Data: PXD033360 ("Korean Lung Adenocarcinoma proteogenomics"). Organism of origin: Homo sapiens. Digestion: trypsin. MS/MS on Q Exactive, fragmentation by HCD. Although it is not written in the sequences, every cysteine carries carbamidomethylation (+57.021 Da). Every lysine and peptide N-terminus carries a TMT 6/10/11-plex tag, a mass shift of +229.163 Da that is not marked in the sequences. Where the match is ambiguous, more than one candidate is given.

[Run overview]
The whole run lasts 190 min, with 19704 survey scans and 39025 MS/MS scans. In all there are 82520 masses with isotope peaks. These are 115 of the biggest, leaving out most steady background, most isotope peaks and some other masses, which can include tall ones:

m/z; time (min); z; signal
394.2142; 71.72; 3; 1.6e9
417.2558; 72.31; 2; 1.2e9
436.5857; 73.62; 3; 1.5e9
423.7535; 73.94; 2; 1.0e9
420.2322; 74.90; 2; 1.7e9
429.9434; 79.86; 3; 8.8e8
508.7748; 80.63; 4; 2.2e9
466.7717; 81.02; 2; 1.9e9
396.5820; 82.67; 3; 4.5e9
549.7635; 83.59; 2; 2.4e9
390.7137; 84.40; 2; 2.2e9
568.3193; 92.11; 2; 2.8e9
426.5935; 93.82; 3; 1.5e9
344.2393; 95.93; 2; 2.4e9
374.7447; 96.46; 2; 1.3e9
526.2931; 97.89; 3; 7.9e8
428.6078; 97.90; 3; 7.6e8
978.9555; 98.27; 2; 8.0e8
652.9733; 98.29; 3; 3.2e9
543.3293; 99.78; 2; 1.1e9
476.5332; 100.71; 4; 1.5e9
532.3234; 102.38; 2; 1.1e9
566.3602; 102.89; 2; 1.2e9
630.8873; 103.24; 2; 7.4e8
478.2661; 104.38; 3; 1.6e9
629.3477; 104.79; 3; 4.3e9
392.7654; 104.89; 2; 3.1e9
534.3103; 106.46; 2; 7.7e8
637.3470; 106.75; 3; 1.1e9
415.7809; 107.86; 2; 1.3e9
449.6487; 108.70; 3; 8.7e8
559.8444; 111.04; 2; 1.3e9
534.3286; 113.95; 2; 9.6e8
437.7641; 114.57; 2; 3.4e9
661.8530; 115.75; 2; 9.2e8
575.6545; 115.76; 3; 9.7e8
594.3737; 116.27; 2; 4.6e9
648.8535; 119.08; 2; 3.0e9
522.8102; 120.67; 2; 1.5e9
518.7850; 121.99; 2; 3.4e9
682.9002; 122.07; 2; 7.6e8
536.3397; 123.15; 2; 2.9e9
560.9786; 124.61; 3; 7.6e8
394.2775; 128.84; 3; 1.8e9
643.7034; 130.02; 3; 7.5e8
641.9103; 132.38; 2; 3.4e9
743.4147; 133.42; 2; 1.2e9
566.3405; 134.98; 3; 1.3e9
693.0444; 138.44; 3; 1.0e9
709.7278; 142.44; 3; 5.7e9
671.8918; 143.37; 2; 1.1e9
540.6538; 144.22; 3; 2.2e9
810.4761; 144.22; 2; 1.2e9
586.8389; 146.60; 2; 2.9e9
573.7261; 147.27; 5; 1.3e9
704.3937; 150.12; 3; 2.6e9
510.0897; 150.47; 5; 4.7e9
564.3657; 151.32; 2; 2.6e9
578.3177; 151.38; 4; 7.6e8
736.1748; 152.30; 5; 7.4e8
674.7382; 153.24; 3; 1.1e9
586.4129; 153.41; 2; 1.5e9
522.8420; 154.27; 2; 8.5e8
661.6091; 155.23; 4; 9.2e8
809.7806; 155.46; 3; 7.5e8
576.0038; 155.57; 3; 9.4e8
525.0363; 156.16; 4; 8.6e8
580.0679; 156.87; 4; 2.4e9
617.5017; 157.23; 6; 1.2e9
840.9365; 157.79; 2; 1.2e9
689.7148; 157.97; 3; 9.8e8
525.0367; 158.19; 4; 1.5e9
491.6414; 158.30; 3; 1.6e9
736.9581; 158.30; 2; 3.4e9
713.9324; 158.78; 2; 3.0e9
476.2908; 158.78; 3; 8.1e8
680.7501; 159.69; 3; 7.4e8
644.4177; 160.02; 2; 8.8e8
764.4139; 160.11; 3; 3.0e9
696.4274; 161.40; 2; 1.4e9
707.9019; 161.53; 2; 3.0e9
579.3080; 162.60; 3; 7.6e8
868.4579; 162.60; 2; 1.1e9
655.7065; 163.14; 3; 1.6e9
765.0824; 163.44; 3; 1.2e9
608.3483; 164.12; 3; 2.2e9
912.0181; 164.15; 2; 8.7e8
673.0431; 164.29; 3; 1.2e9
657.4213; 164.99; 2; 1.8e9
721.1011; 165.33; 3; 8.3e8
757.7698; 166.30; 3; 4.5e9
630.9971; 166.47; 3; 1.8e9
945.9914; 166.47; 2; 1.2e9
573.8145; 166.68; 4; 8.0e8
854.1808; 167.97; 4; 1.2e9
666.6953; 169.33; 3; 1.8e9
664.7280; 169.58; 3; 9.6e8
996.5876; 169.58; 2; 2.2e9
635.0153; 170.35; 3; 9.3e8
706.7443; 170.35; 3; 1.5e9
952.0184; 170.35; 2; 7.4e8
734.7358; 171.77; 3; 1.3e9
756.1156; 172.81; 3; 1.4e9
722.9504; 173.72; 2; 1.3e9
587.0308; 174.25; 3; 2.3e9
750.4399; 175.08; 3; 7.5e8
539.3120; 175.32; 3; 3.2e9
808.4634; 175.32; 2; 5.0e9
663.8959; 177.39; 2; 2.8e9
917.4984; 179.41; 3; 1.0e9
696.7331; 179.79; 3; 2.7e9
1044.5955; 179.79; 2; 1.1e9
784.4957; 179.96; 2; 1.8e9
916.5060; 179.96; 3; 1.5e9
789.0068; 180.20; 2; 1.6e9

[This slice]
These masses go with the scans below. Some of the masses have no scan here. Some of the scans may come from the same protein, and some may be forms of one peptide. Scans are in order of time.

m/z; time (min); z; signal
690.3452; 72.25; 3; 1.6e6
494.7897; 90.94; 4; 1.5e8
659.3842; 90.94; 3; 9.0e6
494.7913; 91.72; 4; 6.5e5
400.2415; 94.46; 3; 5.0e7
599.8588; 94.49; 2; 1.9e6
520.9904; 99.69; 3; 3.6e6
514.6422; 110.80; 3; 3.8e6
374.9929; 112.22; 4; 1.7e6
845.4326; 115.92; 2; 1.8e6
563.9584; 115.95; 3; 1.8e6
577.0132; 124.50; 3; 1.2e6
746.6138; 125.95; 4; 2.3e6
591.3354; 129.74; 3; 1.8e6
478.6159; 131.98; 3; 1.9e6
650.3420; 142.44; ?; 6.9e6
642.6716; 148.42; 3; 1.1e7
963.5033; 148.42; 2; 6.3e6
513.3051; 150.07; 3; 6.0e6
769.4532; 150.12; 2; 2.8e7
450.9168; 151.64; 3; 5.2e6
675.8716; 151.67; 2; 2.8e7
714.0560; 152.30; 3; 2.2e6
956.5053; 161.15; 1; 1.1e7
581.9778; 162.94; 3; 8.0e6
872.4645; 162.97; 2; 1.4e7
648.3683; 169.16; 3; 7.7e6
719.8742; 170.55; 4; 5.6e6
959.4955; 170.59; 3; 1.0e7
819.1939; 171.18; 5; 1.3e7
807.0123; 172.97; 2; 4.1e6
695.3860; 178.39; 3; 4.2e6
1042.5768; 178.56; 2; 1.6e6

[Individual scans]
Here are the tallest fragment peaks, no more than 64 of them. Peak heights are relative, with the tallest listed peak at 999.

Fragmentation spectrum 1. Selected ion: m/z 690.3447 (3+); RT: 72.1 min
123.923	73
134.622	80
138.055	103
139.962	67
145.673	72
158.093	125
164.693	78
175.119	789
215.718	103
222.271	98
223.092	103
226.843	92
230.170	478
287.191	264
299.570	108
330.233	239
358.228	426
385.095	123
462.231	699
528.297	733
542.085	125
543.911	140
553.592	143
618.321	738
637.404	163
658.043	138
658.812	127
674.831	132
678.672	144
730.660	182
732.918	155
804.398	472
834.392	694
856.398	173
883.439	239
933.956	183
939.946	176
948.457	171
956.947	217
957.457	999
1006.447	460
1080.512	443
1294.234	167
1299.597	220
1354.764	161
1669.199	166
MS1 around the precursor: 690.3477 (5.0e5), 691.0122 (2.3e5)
Matches: no confident match

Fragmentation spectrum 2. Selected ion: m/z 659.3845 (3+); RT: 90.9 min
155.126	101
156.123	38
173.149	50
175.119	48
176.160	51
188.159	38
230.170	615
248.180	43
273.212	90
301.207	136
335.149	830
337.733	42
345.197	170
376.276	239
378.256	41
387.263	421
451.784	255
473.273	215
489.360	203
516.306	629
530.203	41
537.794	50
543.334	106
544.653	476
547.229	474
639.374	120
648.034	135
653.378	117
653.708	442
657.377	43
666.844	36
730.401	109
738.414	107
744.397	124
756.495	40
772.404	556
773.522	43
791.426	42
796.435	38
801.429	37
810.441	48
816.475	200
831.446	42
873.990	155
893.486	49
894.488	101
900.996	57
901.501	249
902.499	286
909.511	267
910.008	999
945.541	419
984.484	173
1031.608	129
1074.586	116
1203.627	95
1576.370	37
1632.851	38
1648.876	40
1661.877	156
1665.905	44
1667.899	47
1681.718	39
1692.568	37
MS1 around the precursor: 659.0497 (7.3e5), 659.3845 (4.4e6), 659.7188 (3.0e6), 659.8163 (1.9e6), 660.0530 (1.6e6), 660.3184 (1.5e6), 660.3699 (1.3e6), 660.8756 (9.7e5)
Matches: {"DKQDEEQRLK": 0.99}
Peak labels: {"376.276": "y1", "489.360": "y2", "773.522": "y4", "387.263": "y4²⁺", "451.784": "y5²⁺", "1031.608": "y6", "516.306": "y6²⁺", "816.475": "y9²⁺", "544.653": "y9³⁺", "345.197": "b1", "945.541": "b4", "473.273": "b4²⁺", "1074.586": "b5", "537.794": "b5²⁺", "1203.627": "b6", "744.397": "b8²⁺", "756.495": "y4-NH3", "653.378": "precursor-H2O³⁺", "653.708": "precursor-NH3³⁺", "230.170": "cleaved tag"}

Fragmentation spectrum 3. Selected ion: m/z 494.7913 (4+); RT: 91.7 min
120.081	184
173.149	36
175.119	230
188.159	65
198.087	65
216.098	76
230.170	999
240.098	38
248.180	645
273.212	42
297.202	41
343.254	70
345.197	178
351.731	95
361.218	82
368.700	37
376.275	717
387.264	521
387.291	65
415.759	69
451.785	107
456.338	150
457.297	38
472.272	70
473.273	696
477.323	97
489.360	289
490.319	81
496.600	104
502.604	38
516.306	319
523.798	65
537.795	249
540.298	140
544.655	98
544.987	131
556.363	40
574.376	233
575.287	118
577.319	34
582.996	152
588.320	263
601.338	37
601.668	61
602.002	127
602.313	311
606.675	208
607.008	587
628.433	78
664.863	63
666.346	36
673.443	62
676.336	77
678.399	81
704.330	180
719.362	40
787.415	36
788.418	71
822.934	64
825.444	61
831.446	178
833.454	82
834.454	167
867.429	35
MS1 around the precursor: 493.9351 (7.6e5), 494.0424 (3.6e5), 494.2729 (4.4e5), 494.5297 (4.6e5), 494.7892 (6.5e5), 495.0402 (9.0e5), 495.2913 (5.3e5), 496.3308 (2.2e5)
Same neutral mass as scan 2, in a different charge state. The peaks in common include that scan's b4²⁺, b5²⁺, y1, y2, y4²⁺, y5²⁺, y6²⁺ and y9³⁺.
Matches: {"DKQDEEQRLK": 0.99}
Peak labels: {"376.275": "y1", "489.360": "y2", "387.264": "y4²⁺", "451.785": "y5²⁺", "516.306": "y6²⁺", "544.655": "y9³⁺", "345.197": "b1", "351.731": "b2²⁺", "415.759": "b3²⁺", "473.273": "b4²⁺", "537.795": "b5²⁺", "602.313": "b6²⁺", "666.346": "b7²⁺", "496.600": "b8³⁺", "628.433": "y3-NH3", "230.170": "cleaved tag", "544.987": "y9³⁺+i"}

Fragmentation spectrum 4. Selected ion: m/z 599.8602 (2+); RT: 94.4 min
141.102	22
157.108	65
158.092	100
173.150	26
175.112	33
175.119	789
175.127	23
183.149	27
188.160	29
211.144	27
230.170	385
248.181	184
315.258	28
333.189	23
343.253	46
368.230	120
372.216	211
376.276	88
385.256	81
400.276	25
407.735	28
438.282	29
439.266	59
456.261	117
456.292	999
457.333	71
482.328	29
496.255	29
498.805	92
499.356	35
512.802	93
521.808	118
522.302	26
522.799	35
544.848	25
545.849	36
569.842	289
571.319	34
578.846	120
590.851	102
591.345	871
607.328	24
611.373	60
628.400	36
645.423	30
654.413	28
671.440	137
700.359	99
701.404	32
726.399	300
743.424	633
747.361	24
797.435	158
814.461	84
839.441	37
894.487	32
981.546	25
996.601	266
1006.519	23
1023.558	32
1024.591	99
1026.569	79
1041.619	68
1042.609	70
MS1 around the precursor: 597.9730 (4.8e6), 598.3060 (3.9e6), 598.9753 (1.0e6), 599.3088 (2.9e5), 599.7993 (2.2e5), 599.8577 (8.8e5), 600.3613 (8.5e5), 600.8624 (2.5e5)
Matches: {"LREDAPLR": 0.99}
Peak labels: {"175.119": "y1", "385.256": "y3", "456.292": "y4", "571.319": "y5", "700.359": "y6", "343.253": "b1", "499.356": "b2", "628.400": "b3", "743.424": "b4", "372.216": "b4²⁺", "814.461": "b5", "407.735": "b5²⁺", "456.261": "b6²⁺", "1024.591": "b7", "512.802": "b7²⁺", "157.108": "y1-H2O", "158.092": "y1-NH3", "368.230": "y3-NH3", "438.282": "y4-H2O", "439.266": "y4-NH3", "839.441": "y7-NH3", "482.328": "b2-NH3", "611.373": "b3-NH3", "726.399": "b4-NH3", "797.435": "b5-NH3", "894.487": "b6-NH3", "315.258": "a1", "996.601": "a7", "590.851": "precursor-H2O²⁺", "591.345": "precursor-NH3²⁺", "183.149": "internal PL-CO", "211.144": "internal PL", "230.170": "cleaved tag"}

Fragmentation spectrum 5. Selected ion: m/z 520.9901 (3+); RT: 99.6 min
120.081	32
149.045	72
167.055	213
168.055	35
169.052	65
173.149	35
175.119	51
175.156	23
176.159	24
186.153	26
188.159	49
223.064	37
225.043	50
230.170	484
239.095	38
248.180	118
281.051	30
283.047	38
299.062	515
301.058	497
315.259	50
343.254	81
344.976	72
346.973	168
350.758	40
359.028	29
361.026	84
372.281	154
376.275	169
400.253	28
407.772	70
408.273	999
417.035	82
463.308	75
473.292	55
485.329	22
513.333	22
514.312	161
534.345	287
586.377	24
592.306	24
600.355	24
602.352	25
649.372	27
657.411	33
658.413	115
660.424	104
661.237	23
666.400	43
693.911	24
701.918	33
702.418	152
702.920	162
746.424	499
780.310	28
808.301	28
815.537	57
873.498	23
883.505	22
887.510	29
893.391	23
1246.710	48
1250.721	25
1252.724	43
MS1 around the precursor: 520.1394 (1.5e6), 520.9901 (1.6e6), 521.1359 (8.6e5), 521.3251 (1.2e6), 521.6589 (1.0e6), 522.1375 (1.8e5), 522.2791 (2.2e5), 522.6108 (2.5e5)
Matches: {"IKDPDASK": 0.99}
Peak labels: {"376.275": "y1", "463.308": "y2", "534.345": "y3", "649.372": "y4", "746.424": "y5", "343.254": "b1", "350.758": "b2²⁺", "815.537": "b3", "408.273": "b3²⁺", "514.312": "b5²⁺", "315.259": "a1", "230.170": "cleaved tag"}

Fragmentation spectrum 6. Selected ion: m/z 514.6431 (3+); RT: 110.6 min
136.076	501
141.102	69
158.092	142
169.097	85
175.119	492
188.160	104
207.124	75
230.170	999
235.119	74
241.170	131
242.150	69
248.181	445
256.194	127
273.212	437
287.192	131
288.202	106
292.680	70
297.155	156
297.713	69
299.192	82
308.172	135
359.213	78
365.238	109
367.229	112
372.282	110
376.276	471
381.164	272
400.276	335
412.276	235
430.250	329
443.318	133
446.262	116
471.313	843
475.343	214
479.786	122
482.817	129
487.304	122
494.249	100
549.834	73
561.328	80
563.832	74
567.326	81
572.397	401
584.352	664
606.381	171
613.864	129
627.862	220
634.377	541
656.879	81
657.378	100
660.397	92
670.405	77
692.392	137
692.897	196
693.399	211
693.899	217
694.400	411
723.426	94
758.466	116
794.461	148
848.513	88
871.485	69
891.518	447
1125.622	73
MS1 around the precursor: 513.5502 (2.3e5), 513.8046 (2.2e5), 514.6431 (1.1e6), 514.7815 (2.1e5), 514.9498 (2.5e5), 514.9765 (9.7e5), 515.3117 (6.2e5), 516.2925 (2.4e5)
Matches: {"GLAYPARPAQLR": 0.99}
Peak labels: {"175.119": "y1", "288.202": "y2", "487.304": "y4", "584.352": "y5", "292.680": "y5²⁺", "287.192": "b1", "400.276": "b2", "471.313": "b3", "634.377": "b4", "479.786": "b7²⁺", "563.832": "b9²⁺", "627.862": "b10²⁺", "158.092": "y1-NH3", "567.326": "y5-NH3", "723.426": "y6-NH3", "794.461": "y7-NH3", "891.518": "y8-NH3", "446.262": "y8-NH3²⁺", "1125.622": "y10-NH3", "372.282": "a2", "443.318": "a3", "606.381": "a4", "141.102": "internal PA-CO", "169.097": "internal PA", "242.150": "internal QL", "297.155": "internal PAQ", "136.076": "imm(Y)", "230.170": "cleaved tag"}

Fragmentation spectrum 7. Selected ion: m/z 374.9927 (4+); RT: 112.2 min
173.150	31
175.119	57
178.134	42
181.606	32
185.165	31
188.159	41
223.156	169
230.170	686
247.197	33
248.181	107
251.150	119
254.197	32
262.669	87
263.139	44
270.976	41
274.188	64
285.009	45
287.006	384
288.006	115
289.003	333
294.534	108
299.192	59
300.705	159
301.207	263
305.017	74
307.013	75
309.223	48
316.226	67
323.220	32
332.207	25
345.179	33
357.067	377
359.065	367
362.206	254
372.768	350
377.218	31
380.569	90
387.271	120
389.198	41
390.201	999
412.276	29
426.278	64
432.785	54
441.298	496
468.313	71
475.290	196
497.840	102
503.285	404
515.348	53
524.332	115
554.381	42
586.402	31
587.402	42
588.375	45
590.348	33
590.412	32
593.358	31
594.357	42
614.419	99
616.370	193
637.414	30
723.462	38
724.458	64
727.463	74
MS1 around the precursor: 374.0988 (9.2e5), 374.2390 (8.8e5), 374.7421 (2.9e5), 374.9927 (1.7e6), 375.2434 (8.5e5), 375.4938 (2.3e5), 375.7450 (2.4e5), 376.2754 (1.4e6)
Matches: {"CLLHIVRK": 0.99}
Peak labels: {"316.226": "y3²⁺", "372.768": "y4²⁺", "441.298": "y5²⁺", "294.534": "y5³⁺", "497.840": "y6²⁺", "554.381": "y7²⁺", "390.201": "b1", "503.285": "b2", "616.370": "b3", "377.218": "b4²⁺", "515.348": "y2-NH3", "614.419": "y3-NH3", "432.785": "y5-NH3²⁺", "362.206": "a1", "475.290": "a2", "588.375": "a3", "223.156": "internal LH-CO", "251.150": "internal LH", "230.170": "cleaved tag"}

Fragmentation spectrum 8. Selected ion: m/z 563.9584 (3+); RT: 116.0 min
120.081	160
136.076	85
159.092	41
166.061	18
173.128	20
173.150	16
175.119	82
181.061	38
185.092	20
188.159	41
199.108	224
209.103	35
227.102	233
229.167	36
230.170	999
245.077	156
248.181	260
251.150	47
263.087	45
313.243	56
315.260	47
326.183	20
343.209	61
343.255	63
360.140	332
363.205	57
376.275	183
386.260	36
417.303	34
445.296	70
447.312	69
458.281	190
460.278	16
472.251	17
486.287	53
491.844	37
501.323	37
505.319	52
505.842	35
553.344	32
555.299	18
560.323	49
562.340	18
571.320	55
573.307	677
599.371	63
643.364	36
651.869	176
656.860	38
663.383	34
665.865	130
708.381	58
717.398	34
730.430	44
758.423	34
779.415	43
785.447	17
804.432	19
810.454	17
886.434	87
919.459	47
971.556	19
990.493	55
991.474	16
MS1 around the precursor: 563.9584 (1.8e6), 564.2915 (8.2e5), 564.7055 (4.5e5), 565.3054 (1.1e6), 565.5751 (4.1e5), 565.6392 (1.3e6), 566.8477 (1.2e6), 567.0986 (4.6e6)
Matches: {"IDDPTDSKPED": 0.99}
Peak labels: {"263.087": "y2", "360.140": "y3", "717.398": "y4", "804.432": "y5", "919.459": "y6", "343.255": "b1", "458.281": "b2", "573.307": "b3", "886.434": "b6", "665.865": "b8²⁺", "245.077": "y2-H2O", "555.299": "b3-H2O", "656.860": "b8-H2O²⁺", "315.260": "a1", "560.323": "internal DSK", "758.423": "internal PTDSK", "230.170": "cleaved tag"}

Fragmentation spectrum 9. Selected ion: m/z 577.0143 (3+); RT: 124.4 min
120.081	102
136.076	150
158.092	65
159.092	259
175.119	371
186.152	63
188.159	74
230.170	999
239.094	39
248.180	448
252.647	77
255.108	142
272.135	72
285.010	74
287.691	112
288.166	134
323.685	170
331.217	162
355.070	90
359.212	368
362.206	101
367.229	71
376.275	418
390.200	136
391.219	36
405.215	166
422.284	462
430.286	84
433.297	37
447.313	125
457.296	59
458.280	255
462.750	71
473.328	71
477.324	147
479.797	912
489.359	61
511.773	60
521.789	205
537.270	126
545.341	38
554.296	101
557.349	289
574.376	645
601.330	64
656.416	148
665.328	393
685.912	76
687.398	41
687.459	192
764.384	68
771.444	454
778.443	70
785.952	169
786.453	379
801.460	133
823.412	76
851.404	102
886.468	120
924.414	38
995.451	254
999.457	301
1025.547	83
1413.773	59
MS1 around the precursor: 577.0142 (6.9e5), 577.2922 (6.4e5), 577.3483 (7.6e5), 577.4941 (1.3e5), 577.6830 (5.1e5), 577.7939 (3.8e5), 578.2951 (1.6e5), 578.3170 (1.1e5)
Matches: {"EVVVDDRLPTK": 0.99}
Peak labels: {"376.275": "y1", "477.324": "y2", "574.376": "y3", "287.691": "y3²⁺", "687.459": "y4", "422.284": "y5²⁺", "479.797": "y6²⁺", "685.912": "y10²⁺", "359.212": "b1", "458.280": "b2", "557.349": "b3", "656.416": "b4", "771.444": "b5", "886.468": "b6", "521.789": "b7²⁺", "1025.547": "b7-NH3", "331.217": "a1", "430.286": "a2", "272.135": "internal DR", "230.170": "cleaved tag"}

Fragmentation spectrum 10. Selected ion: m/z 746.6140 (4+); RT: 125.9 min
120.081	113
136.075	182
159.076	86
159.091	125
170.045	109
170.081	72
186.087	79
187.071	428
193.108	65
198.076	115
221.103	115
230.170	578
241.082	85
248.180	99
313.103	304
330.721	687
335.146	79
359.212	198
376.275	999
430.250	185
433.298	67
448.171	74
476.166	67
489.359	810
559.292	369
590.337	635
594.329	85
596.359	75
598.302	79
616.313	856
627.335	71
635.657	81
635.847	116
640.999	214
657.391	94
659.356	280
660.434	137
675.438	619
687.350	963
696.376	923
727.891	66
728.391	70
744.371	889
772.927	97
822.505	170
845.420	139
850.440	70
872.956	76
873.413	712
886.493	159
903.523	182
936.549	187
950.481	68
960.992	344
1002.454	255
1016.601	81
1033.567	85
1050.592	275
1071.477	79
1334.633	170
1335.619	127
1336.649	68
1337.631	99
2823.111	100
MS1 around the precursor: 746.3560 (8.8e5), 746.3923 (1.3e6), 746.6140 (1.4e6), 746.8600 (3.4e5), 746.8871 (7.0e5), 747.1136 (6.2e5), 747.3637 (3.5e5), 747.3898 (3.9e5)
Matches: {"EAEGAGEESSGVDTM[+15.9949]THNNFWLK": 0.90}
Peak labels: {"376.275": "y1", "489.359": "y2", "675.438": "y3", "822.505": "y4", "936.549": "y5", "1050.592": "y6", "594.329": "y7²⁺", "359.212": "b1", "430.250": "b2", "559.292": "b3", "616.313": "b4", "687.350": "b5", "744.371": "b6", "873.413": "b7", "1002.454": "b8", "1033.567": "y6-NH3", "635.847": "y8-H2O²⁺", "598.302": "b4-H2O", "1071.477": "b9-H2O", "659.356": "a5", "845.420": "a7", "159.076": "internal EG-CO", "186.087": "internal GAG", "187.071": "internal EG", "120.081": "imm(F)", "159.091": "imm(W)", "230.170": "cleaved tag"}

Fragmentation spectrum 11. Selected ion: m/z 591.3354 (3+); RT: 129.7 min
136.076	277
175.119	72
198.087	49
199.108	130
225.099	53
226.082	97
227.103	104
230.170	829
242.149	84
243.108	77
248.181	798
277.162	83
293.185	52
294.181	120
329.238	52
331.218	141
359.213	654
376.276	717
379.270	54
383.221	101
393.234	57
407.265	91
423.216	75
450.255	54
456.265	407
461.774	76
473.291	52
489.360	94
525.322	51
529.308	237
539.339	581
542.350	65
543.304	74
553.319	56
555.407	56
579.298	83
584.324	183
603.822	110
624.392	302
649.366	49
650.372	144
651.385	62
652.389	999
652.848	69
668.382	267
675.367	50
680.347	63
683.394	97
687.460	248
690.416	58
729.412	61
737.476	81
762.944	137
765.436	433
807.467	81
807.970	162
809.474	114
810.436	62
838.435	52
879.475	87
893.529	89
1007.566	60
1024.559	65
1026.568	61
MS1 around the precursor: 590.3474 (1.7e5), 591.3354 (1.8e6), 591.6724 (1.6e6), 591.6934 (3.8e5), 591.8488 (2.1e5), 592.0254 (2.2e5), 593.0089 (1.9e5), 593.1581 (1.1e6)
Matches: {"EPPVIQNPEYK": 0.99}
Peak labels: {"376.276": "y1", "539.339": "y2", "668.382": "y3", "765.436": "y4", "383.221": "y4²⁺", "879.475": "y5", "359.213": "b1", "456.265": "b2", "553.319": "b3", "652.389": "b4", "893.529": "b6", "1007.566": "b7", "650.372": "y3-H2O", "331.218": "a1", "525.322": "a3", "624.392": "a4", "199.108": "internal PE-CO", "227.103": "internal PE", "242.149": "internal IQ", "243.108": "internal QN", "294.181": "internal PPV", "407.265": "internal PPVI", "649.366": "internal PPVIQN", "136.076": "imm(Y)", "230.170": "cleaved tag"}

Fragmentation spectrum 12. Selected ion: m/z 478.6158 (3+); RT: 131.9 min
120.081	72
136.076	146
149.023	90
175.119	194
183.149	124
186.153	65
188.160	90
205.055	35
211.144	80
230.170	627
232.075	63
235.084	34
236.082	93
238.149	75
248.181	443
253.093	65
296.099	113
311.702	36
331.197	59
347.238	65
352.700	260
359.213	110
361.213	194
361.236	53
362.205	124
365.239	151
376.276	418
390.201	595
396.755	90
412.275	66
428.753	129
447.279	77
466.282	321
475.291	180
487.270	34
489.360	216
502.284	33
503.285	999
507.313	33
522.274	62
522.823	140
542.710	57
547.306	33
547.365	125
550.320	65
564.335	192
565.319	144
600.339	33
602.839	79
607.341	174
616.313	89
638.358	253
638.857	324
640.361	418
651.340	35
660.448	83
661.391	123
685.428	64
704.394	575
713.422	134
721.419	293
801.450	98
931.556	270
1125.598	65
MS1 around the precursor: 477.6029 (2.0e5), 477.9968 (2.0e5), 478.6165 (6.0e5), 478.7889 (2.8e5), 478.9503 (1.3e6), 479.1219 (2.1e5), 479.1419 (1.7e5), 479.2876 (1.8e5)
Matches: not identified

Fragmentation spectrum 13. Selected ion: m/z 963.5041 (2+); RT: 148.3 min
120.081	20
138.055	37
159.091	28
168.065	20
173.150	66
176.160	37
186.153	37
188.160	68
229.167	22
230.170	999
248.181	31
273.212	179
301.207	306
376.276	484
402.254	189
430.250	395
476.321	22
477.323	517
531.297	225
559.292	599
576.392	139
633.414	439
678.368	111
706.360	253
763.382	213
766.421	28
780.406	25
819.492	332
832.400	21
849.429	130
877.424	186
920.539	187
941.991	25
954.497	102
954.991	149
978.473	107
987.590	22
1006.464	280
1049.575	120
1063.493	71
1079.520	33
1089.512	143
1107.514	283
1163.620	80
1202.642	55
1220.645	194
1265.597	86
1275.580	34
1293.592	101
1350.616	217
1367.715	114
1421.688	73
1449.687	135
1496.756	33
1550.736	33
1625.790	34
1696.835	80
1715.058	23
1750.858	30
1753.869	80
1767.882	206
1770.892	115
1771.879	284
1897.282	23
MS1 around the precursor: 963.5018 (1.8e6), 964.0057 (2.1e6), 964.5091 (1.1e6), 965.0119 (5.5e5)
Matches: {"AEEFGNETWGVTK": 0.99}
Peak labels: {"376.276": "y1", "477.323": "y2", "576.392": "y3", "633.414": "y4", "819.492": "y5", "920.539": "y6", "1049.575": "y7", "1163.620": "y8", "1220.645": "y9", "1367.715": "y10", "1496.756": "y11", "1625.790": "y12", "301.207": "b1", "430.250": "b2", "559.292": "b3", "706.360": "b4", "763.382": "b5", "877.424": "b6", "1006.464": "b7", "1107.514": "b8", "1293.592": "b9", "1350.616": "b10", "1449.687": "b11", "1550.736": "b12", "1202.642": "y9-H2O", "1089.512": "b8-H2O", "1275.580": "b9-H2O", "273.212": "a1", "402.254": "a2", "531.297": "a3", "678.368": "a4", "849.429": "a6", "978.473": "a7", "1079.520": "a8", "1265.597": "a9", "1421.688": "a11", "954.497": "precursor-H2O²⁺", "954.991": "precursor-NH3²⁺", "120.081": "imm(F)", "159.091": "imm(W)", "230.170": "cleaved tag"}

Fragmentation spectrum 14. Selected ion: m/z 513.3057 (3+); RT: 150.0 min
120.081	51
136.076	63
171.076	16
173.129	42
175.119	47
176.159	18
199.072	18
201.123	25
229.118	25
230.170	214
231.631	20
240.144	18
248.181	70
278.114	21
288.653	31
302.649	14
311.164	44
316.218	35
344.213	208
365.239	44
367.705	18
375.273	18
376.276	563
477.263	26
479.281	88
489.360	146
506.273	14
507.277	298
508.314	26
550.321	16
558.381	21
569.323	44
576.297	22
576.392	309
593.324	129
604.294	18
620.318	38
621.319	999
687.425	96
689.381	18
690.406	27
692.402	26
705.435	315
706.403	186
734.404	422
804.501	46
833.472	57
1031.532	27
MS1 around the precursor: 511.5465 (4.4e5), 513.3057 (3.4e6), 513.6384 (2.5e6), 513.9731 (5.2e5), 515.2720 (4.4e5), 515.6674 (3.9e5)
Matches: {"NYNLVESLK": 0.99}
Peak labels: {"376.276": "y1", "489.360": "y2", "576.392": "y3", "705.435": "y4", "804.501": "y5", "344.213": "b1", "507.277": "b2", "621.319": "b3", "734.404": "b4", "833.472": "b5", "558.381": "y3-H2O", "687.425": "y4-H2O", "604.294": "b3-NH3", "1031.532": "b7-H2O", "316.218": "a1", "479.281": "a2", "593.324": "a3", "173.129": "internal SL-CO", "201.123": "internal SL", "229.118": "internal VE", "278.114": "internal YN", "136.076": "imm(Y)", "230.170": "cleaved tag"}

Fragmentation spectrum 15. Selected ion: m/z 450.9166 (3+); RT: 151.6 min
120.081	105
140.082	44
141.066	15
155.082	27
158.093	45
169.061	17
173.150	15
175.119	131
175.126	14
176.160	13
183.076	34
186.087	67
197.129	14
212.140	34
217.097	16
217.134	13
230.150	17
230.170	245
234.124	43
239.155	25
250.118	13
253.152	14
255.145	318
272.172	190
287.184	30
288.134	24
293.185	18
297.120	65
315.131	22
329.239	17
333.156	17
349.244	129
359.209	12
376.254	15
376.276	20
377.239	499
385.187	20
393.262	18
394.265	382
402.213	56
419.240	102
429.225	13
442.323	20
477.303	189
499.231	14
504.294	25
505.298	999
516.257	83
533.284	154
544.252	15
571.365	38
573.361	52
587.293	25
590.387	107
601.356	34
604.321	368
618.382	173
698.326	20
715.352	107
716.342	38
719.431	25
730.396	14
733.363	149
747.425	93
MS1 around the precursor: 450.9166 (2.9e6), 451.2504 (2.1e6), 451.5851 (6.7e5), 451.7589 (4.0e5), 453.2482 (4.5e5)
Matches: {"FQIEANFPR": 0.99}
Peak labels: {"175.119": "y1", "272.172": "y2", "419.240": "y3", "533.284": "y4", "604.321": "y5", "733.363": "y6", "377.239": "b1", "505.298": "b2", "618.382": "b3", "747.425": "b4", "158.093": "y1-NH3", "255.145": "y2-NH3", "402.213": "y3-NH3", "516.257": "y4-NH3", "587.293": "y5-NH3", "715.352": "y6-H2O", "716.342": "y6-NH3", "601.356": "b3-NH3", "730.396": "b4-NH3", "349.244": "a1", "477.303": "a2", "590.387": "a3", "719.431": "a4", "186.087": "internal AN", "297.120": "internal EAN-H2O", "315.131": "internal EAN", "333.156": "internal ANF", "120.081": "imm(F)", "230.170": "cleaved tag"}

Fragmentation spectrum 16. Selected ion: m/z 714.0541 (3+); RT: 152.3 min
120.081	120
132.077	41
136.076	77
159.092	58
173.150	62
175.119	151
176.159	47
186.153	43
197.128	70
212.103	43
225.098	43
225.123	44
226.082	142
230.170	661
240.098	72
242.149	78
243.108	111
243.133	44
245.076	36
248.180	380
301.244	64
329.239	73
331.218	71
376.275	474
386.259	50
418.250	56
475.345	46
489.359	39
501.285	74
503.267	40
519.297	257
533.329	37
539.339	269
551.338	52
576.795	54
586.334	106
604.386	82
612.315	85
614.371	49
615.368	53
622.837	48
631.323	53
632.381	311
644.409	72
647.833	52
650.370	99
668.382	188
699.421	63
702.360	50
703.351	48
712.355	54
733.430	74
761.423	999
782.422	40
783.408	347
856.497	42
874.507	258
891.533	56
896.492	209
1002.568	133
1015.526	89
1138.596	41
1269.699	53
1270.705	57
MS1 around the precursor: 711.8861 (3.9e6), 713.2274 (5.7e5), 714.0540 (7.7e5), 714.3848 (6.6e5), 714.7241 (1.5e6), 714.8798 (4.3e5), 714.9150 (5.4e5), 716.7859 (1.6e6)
Matches: {"TSTLELQNQLDEYK": 0.99}
Peak labels: {"376.275": "y1", "539.339": "y2", "668.382": "y3", "783.408": "y4", "896.492": "y5", "1138.596": "y7", "331.218": "b1", "418.250": "b2", "519.297": "b3", "632.381": "b4", "761.423": "b5", "874.507": "b6", "1002.568": "b7", "650.370": "y3-H2O", "501.285": "b3-H2O", "614.371": "b4-H2O", "856.497": "b6-H2O", "604.386": "a4", "733.430": "a5", "225.123": "internal LE-H2O", "242.149": "internal LQ", "243.108": "internal QN", "243.133": "internal LE", "245.076": "internal DE", "136.076": "imm(Y)", "230.170": "cleaved tag"}

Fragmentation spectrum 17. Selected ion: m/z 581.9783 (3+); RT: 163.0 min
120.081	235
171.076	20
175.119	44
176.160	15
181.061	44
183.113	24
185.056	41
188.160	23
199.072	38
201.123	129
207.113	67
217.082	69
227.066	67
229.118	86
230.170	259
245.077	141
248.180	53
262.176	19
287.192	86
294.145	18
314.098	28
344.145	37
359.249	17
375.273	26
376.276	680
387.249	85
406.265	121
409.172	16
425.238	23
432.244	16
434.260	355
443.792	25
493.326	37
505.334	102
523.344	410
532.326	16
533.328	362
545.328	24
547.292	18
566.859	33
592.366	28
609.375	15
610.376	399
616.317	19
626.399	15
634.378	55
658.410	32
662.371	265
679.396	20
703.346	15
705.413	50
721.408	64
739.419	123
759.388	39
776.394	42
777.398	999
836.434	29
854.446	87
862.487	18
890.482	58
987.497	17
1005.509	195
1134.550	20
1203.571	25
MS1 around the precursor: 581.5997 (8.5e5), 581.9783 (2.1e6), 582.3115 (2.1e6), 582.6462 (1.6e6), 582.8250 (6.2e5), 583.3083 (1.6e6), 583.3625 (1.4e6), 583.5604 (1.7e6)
Matches: {"GFVEDLDESFK": 0.99}
Peak labels: {"376.276": "y1", "523.344": "y2", "262.176": "y2²⁺", "610.376": "y3", "739.419": "y4", "854.446": "y5", "287.192": "b1", "434.260": "b2", "533.328": "b3", "662.371": "b4", "777.398": "b5", "890.482": "b6", "1005.509": "b7", "1134.550": "b8", "359.249": "y1-NH3", "592.366": "y3-H2O", "721.408": "y4-H2O", "836.434": "y5-H2O", "759.388": "b5-H2O", "987.497": "b7-H2O", "1203.571": "b9-H2O", "406.265": "a2", "505.334": "a3", "634.378": "a4", "862.487": "a6", "199.072": "internal ES-H2O", "201.123": "internal VE-CO", "217.082": "internal ES", "227.066": "internal ED-H2O", "229.118": "internal VE", "245.077": "internal ED", "344.145": "internal VED", "120.081": "imm(F)", "230.170": "cleaved tag"}

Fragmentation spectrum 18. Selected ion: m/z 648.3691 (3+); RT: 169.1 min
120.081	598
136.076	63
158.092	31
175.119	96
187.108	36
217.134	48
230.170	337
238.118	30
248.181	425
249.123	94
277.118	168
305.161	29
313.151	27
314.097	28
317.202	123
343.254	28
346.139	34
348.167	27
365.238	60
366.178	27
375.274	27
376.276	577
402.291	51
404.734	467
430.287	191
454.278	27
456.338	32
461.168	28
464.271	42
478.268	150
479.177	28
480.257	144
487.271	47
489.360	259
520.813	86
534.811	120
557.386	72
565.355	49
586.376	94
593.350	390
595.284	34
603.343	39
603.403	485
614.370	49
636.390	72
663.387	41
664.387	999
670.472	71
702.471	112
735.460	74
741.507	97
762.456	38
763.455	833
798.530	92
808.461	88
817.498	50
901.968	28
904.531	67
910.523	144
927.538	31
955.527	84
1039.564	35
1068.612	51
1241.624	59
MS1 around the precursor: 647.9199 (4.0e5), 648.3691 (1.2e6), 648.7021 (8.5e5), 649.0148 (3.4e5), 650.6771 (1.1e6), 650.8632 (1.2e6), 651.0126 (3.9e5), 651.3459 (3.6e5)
Matches: {"SIYAVFESDVNLK": 0.99}
Peak labels: {"376.276": "y1", "489.360": "y2", "603.403": "y3", "702.471": "y4", "817.498": "y5", "904.531": "y6", "317.202": "b1", "430.287": "b2", "593.350": "b3", "664.387": "b4", "763.455": "b5", "910.523": "b6", "1039.564": "b7", "1241.624": "b9", "586.376": "y3-NH3", "402.291": "a2", "565.355": "a3", "636.390": "a4", "735.460": "a5", "249.123": "internal FE-CO", "277.118": "internal FE", "479.177": "internal FESD", "120.081": "imm(F)", "136.076": "imm(Y)", "230.170": "cleaved tag"}

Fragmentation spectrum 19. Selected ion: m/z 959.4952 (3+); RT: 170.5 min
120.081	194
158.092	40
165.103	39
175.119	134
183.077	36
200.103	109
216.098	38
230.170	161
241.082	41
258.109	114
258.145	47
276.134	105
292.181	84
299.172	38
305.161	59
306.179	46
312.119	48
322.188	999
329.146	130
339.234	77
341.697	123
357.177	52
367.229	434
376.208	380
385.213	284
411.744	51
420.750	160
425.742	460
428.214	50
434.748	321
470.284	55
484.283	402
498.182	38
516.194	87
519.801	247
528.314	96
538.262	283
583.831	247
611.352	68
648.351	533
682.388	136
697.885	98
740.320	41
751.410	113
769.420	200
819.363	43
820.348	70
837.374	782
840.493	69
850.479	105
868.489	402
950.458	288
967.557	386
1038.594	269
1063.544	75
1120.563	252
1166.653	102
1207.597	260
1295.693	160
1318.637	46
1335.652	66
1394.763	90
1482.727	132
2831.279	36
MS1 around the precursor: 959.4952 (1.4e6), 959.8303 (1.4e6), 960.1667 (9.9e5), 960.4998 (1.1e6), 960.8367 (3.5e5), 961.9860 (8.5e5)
Matches: {"HPFASVVAQEVFQSGIIPSDTDFR": 0.99}
Peak labels: {"175.119": "y1", "322.188": "y2", "538.262": "y4", "740.320": "y6", "837.374": "y7", "950.458": "y8", "1063.544": "y9", "1120.563": "y10", "1207.597": "y11", "1335.652": "y12", "1482.727": "y13", "367.229": "b1", "611.352": "b3", "306.179": "b3²⁺", "682.388": "b4", "341.697": "b4²⁺", "769.420": "b5", "385.213": "b5²⁺", "868.489": "b6", "434.748": "b6²⁺", "967.557": "b7", "484.283": "b7²⁺", "1038.594": "b8", "519.801": "b8²⁺", "1166.653": "b9", "583.831": "b9²⁺", "1295.693": "b10", "648.351": "b10²⁺", "1394.763": "b11", "697.885": "b11²⁺", "158.092": "y1-NH3", "305.161": "y2-NH3", "819.363": "y7-H2O", "820.348": "y7-NH3", "1318.637": "y12-NH3", "751.410": "b5-H2O", "376.208": "b5-H2O²⁺", "850.479": "b6-H2O", "425.742": "b6-H2O²⁺", "339.234": "a1", "840.493": "a6", "200.103": "internal AQ", "216.098": "internal QS", "258.109": "internal QE", "258.145": "internal ASV", "276.134": "internal FQ", "299.172": "internal VAQ", "329.146": "internal AQE", "357.177": "internal QEV", "428.214": "internal VAQE", "516.194": "internal PSDTD", "120.081": "imm(F)", "230.170": "cleaved tag"}

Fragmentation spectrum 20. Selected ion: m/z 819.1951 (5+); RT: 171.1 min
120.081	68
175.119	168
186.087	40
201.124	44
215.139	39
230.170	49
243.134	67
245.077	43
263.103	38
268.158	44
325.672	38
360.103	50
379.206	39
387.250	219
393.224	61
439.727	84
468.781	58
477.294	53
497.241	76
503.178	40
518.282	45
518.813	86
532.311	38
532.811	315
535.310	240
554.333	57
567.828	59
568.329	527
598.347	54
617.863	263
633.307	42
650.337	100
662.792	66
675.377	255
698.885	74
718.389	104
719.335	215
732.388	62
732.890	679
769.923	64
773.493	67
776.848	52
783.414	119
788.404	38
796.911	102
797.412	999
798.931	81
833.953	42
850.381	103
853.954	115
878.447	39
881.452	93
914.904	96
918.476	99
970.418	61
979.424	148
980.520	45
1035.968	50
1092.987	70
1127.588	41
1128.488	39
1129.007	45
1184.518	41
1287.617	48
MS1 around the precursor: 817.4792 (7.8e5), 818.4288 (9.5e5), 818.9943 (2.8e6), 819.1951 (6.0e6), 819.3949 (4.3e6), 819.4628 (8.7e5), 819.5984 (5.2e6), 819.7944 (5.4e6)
Matches: {"KADYQAVDDEIEANLEEFDISEDDIDDGFRR picked at isotope +1": 0.98}
Peak labels: {"175.119": "y1", "535.310": "y4", "268.158": "y4²⁺", "650.337": "y5", "325.672": "y5²⁺", "878.447": "y7", "439.727": "y7²⁺", "497.241": "y8²⁺", "662.792": "y11²⁺", "719.335": "y12²⁺", "776.848": "y13²⁺", "850.381": "y14²⁺", "914.904": "y15²⁺", "979.424": "y16²⁺", "1035.968": "y17²⁺", "1092.987": "y18²⁺", "773.493": "b3", "387.250": "b3²⁺", "468.781": "b4²⁺", "532.811": "b5²⁺", "568.329": "b6²⁺", "617.863": "b7²⁺", "675.377": "b8²⁺", "732.890": "b9²⁺", "797.412": "b10²⁺", "853.954": "b11²⁺", "918.476": "b12²⁺", "518.282": "y4-NH3", "633.307": "y5-NH3", "970.418": "y16-H2O²⁺", "1184.518": "y20-NH3²⁺", "788.404": "b10-H2O²⁺", "186.087": "internal AN", "201.124": "internal IS", "215.139": "internal EI-CO", "243.134": "internal EI", "245.077": "internal DE", "263.103": "internal FD", "360.103": "internal DDE", "120.081": "imm(F)", "230.170": "cleaved tag"}

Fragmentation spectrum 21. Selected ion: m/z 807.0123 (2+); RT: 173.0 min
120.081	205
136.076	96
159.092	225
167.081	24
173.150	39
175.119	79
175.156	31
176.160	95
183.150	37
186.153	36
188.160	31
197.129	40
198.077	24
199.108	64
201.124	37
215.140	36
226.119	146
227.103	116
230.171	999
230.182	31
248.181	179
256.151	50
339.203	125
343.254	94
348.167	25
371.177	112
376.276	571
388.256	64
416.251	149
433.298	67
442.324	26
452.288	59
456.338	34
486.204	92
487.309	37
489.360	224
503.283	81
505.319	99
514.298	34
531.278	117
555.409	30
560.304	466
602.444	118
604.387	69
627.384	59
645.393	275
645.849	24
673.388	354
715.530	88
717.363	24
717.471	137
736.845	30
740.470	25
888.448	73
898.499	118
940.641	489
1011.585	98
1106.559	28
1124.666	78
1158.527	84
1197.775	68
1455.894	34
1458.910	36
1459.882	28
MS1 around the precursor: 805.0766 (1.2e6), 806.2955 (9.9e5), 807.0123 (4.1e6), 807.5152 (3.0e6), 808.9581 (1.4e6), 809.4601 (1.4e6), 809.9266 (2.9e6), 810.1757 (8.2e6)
Matches: {"WSGIPQLLLK": 0.99}
Peak labels: {"376.276": "y1", "489.360": "y2", "602.444": "y3", "715.530": "y4", "940.641": "y6", "1197.775": "y9", "416.251": "b1", "503.283": "b2", "560.304": "b3", "673.388": "b4", "898.499": "b6", "1011.585": "b7", "1124.666": "b8", "388.256": "a1", "645.393": "a4", "226.119": "internal PQ", "339.203": "internal IPQ", "452.288": "internal IPQL", "159.092": "imm(W)", "230.171": "cleaved tag"}

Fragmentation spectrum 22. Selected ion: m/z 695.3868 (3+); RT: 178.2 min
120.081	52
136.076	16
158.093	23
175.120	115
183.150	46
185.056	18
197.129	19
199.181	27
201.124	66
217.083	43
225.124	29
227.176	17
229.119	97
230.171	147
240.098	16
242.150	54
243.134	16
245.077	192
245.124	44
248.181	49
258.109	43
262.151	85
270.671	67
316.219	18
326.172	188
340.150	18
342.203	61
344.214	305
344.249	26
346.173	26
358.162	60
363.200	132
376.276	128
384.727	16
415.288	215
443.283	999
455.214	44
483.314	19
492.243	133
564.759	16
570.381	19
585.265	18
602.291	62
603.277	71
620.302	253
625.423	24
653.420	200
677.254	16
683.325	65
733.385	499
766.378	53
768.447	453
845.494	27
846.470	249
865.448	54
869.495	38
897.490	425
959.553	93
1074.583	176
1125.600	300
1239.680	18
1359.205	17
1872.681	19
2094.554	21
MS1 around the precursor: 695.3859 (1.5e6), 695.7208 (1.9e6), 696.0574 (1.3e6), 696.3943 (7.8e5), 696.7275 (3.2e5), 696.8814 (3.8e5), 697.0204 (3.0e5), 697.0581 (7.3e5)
Matches: {"NVPLDEIDLLIQETSR": 0.99}
Peak labels: {"175.120": "y1", "262.151": "y2", "363.200": "y3", "492.243": "y4", "620.302": "y5", "733.385": "y6", "846.470": "y7", "959.553": "y8", "1074.583": "y9", "344.214": "b1", "443.283": "b2", "653.420": "b4", "768.447": "b5", "897.490": "b6", "1125.600": "b8", "158.093": "y1-NH3", "245.124": "y2-NH3", "346.173": "y3-NH3", "602.291": "y5-H2O", "603.277": "y5-NH3", "316.219": "a1", "415.288": "a2", "625.423": "a4", "869.495": "a6", "197.129": "internal VP", "199.181": "internal LL-CO", "201.124": "internal LD-CO", "217.083": "internal DE-CO", "225.124": "internal EI-H2O", "227.176": "internal LL", "229.119": "internal LD", "240.098": "internal QE-H2O", "242.150": "internal IQ", "243.134": "internal EI", "245.077": "internal DE", "258.109": "internal QE", "326.172": "internal PLD", "340.150": "internal LDE-H2O", "342.203": "internal IDL", "358.162": "internal LDE", "455.214": "internal PLDE", "683.325": "internal PLDEID", "230.171": "cleaved tag"}

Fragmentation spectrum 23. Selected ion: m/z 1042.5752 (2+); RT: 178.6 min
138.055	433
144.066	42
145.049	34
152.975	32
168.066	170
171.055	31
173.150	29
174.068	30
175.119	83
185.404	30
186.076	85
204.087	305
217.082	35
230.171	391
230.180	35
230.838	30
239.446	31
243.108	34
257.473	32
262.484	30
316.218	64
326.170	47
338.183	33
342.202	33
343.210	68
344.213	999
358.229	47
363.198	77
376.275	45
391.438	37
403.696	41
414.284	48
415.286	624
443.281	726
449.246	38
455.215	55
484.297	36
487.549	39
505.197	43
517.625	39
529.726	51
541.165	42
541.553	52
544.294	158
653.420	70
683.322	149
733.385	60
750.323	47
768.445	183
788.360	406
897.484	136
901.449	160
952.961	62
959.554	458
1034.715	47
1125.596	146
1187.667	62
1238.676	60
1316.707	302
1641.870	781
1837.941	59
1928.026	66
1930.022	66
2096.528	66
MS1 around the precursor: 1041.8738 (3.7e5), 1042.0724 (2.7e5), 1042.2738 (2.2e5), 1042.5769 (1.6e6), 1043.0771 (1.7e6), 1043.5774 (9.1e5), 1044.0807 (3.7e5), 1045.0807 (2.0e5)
The same neutral mass as scan 22, in a different charge state and at about the same time. Recurring here: scan 22's b4, b5, b6, b8, y1, y3, y6 and y8.
Matches: {"NVPLDEIDLLIQETSR": 0.99}
Peak labels: {"175.119": "y1", "363.198": "y3", "733.385": "y6", "959.554": "y8", "1187.667": "y10", "1316.707": "y11", "1641.870": "y14", "344.213": "b1", "443.281": "b2", "653.420": "b4", "768.445": "b5", "897.484": "b6", "1125.596": "b8", "1238.676": "b9", "316.218": "a1", "415.286": "a2", "326.170": "internal PLD", "342.202": "internal IDL", "455.215": "internal PLDE", "683.322": "internal PLDEID", "230.171": "cleaved tag"}

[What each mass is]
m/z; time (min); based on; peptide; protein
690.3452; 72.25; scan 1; no label; -
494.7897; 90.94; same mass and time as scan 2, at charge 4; DKQDEEQRLK; CALR
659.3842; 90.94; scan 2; DKQDEEQRLK; CALR
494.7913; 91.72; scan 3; DKQDEEQRLK; CALR
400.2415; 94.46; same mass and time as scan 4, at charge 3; LREDAPLR; LEMD2
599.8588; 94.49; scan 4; LREDAPLR; LEMD2
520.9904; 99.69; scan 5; IKDPDASK; CALR
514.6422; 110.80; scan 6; GLAYPARPAQLR; LEMD2
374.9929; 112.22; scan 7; CLLHIVRK; RRP12
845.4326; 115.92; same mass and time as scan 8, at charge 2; IDDPTDSKPED; CALR
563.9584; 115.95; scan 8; IDDPTDSKPED; CALR
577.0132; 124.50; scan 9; EVVVDDRLPTK; CAPN2
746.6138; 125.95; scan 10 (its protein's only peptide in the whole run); EAEGAGEESSGVDTM[+15.9949]THNNFWLK; SNX4 (rests on one peptide)
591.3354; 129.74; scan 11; EPPVIQNPEYK; CALR
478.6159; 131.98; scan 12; no label; -
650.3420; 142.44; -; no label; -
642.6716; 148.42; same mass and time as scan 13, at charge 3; AEEFGNETWGVTK; CALR
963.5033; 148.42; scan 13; AEEFGNETWGVTK; CALR
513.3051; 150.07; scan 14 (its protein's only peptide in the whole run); NYNLVESLK; SERPIND1 (rests on one peptide)
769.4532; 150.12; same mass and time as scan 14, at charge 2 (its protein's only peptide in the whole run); NYNLVESLK; SERPIND1 (rests on one peptide)
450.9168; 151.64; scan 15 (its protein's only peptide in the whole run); FQIEANFPR; FAF2 (rests on one peptide)
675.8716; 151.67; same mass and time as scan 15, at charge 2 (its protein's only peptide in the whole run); FQIEANFPR; FAF2 (rests on one peptide)
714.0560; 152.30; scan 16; TSTLELQNQLDEYK; CGNL1
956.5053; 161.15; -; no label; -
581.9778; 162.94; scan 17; GFVEDLDESFK; TMX3
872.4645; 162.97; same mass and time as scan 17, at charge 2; GFVEDLDESFK; TMX3
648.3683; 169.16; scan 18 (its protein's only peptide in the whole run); SIYAVFESDVNLK; CD36 (rests on one peptide)
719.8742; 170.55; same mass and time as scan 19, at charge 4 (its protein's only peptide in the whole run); HPFASVVAQEVFQSGIIPSDTDFR; ERMP1 (rests on one peptide)
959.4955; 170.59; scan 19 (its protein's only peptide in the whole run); HPFASVVAQEVFQSGIIPSDTDFR; ERMP1 (rests on one peptide)
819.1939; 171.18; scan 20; KADYQAVDDEIEANLEEFDISEDDIDDGFRR picked at isotope +1; CAPN2
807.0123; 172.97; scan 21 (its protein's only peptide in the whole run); WSGIPQLLLK; TRPC4AP (rests on one peptide)
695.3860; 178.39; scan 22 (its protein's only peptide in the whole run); NVPLDEIDLLIQETSR; LIMK1 (rests on one peptide)
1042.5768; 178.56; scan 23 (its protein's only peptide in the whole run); NVPLDEIDLLIQETSR; LIMK1 (rests on one peptide)

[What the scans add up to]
- Scans 2, 3, 5, 8, 11 and 13: 5 peptides of Calreticulin (CALR, P27797). These scans cover residues 208-215, 225-235, 262-272, 339-351 and 359-368 of its 417 residues.
- Scans 4 and 6: 2 peptides of LEM domain-containing protein 2 (LEMD2, Q8NC56). These scans cover residues 68-75 and 119-130 of its 503 residues.
- Scans 9 and 20: 2 peptides of Calpain-2 catalytic subunit (CAPN2, P17655). These scans cover residues 151-161 and 506-536 of its 700 residues.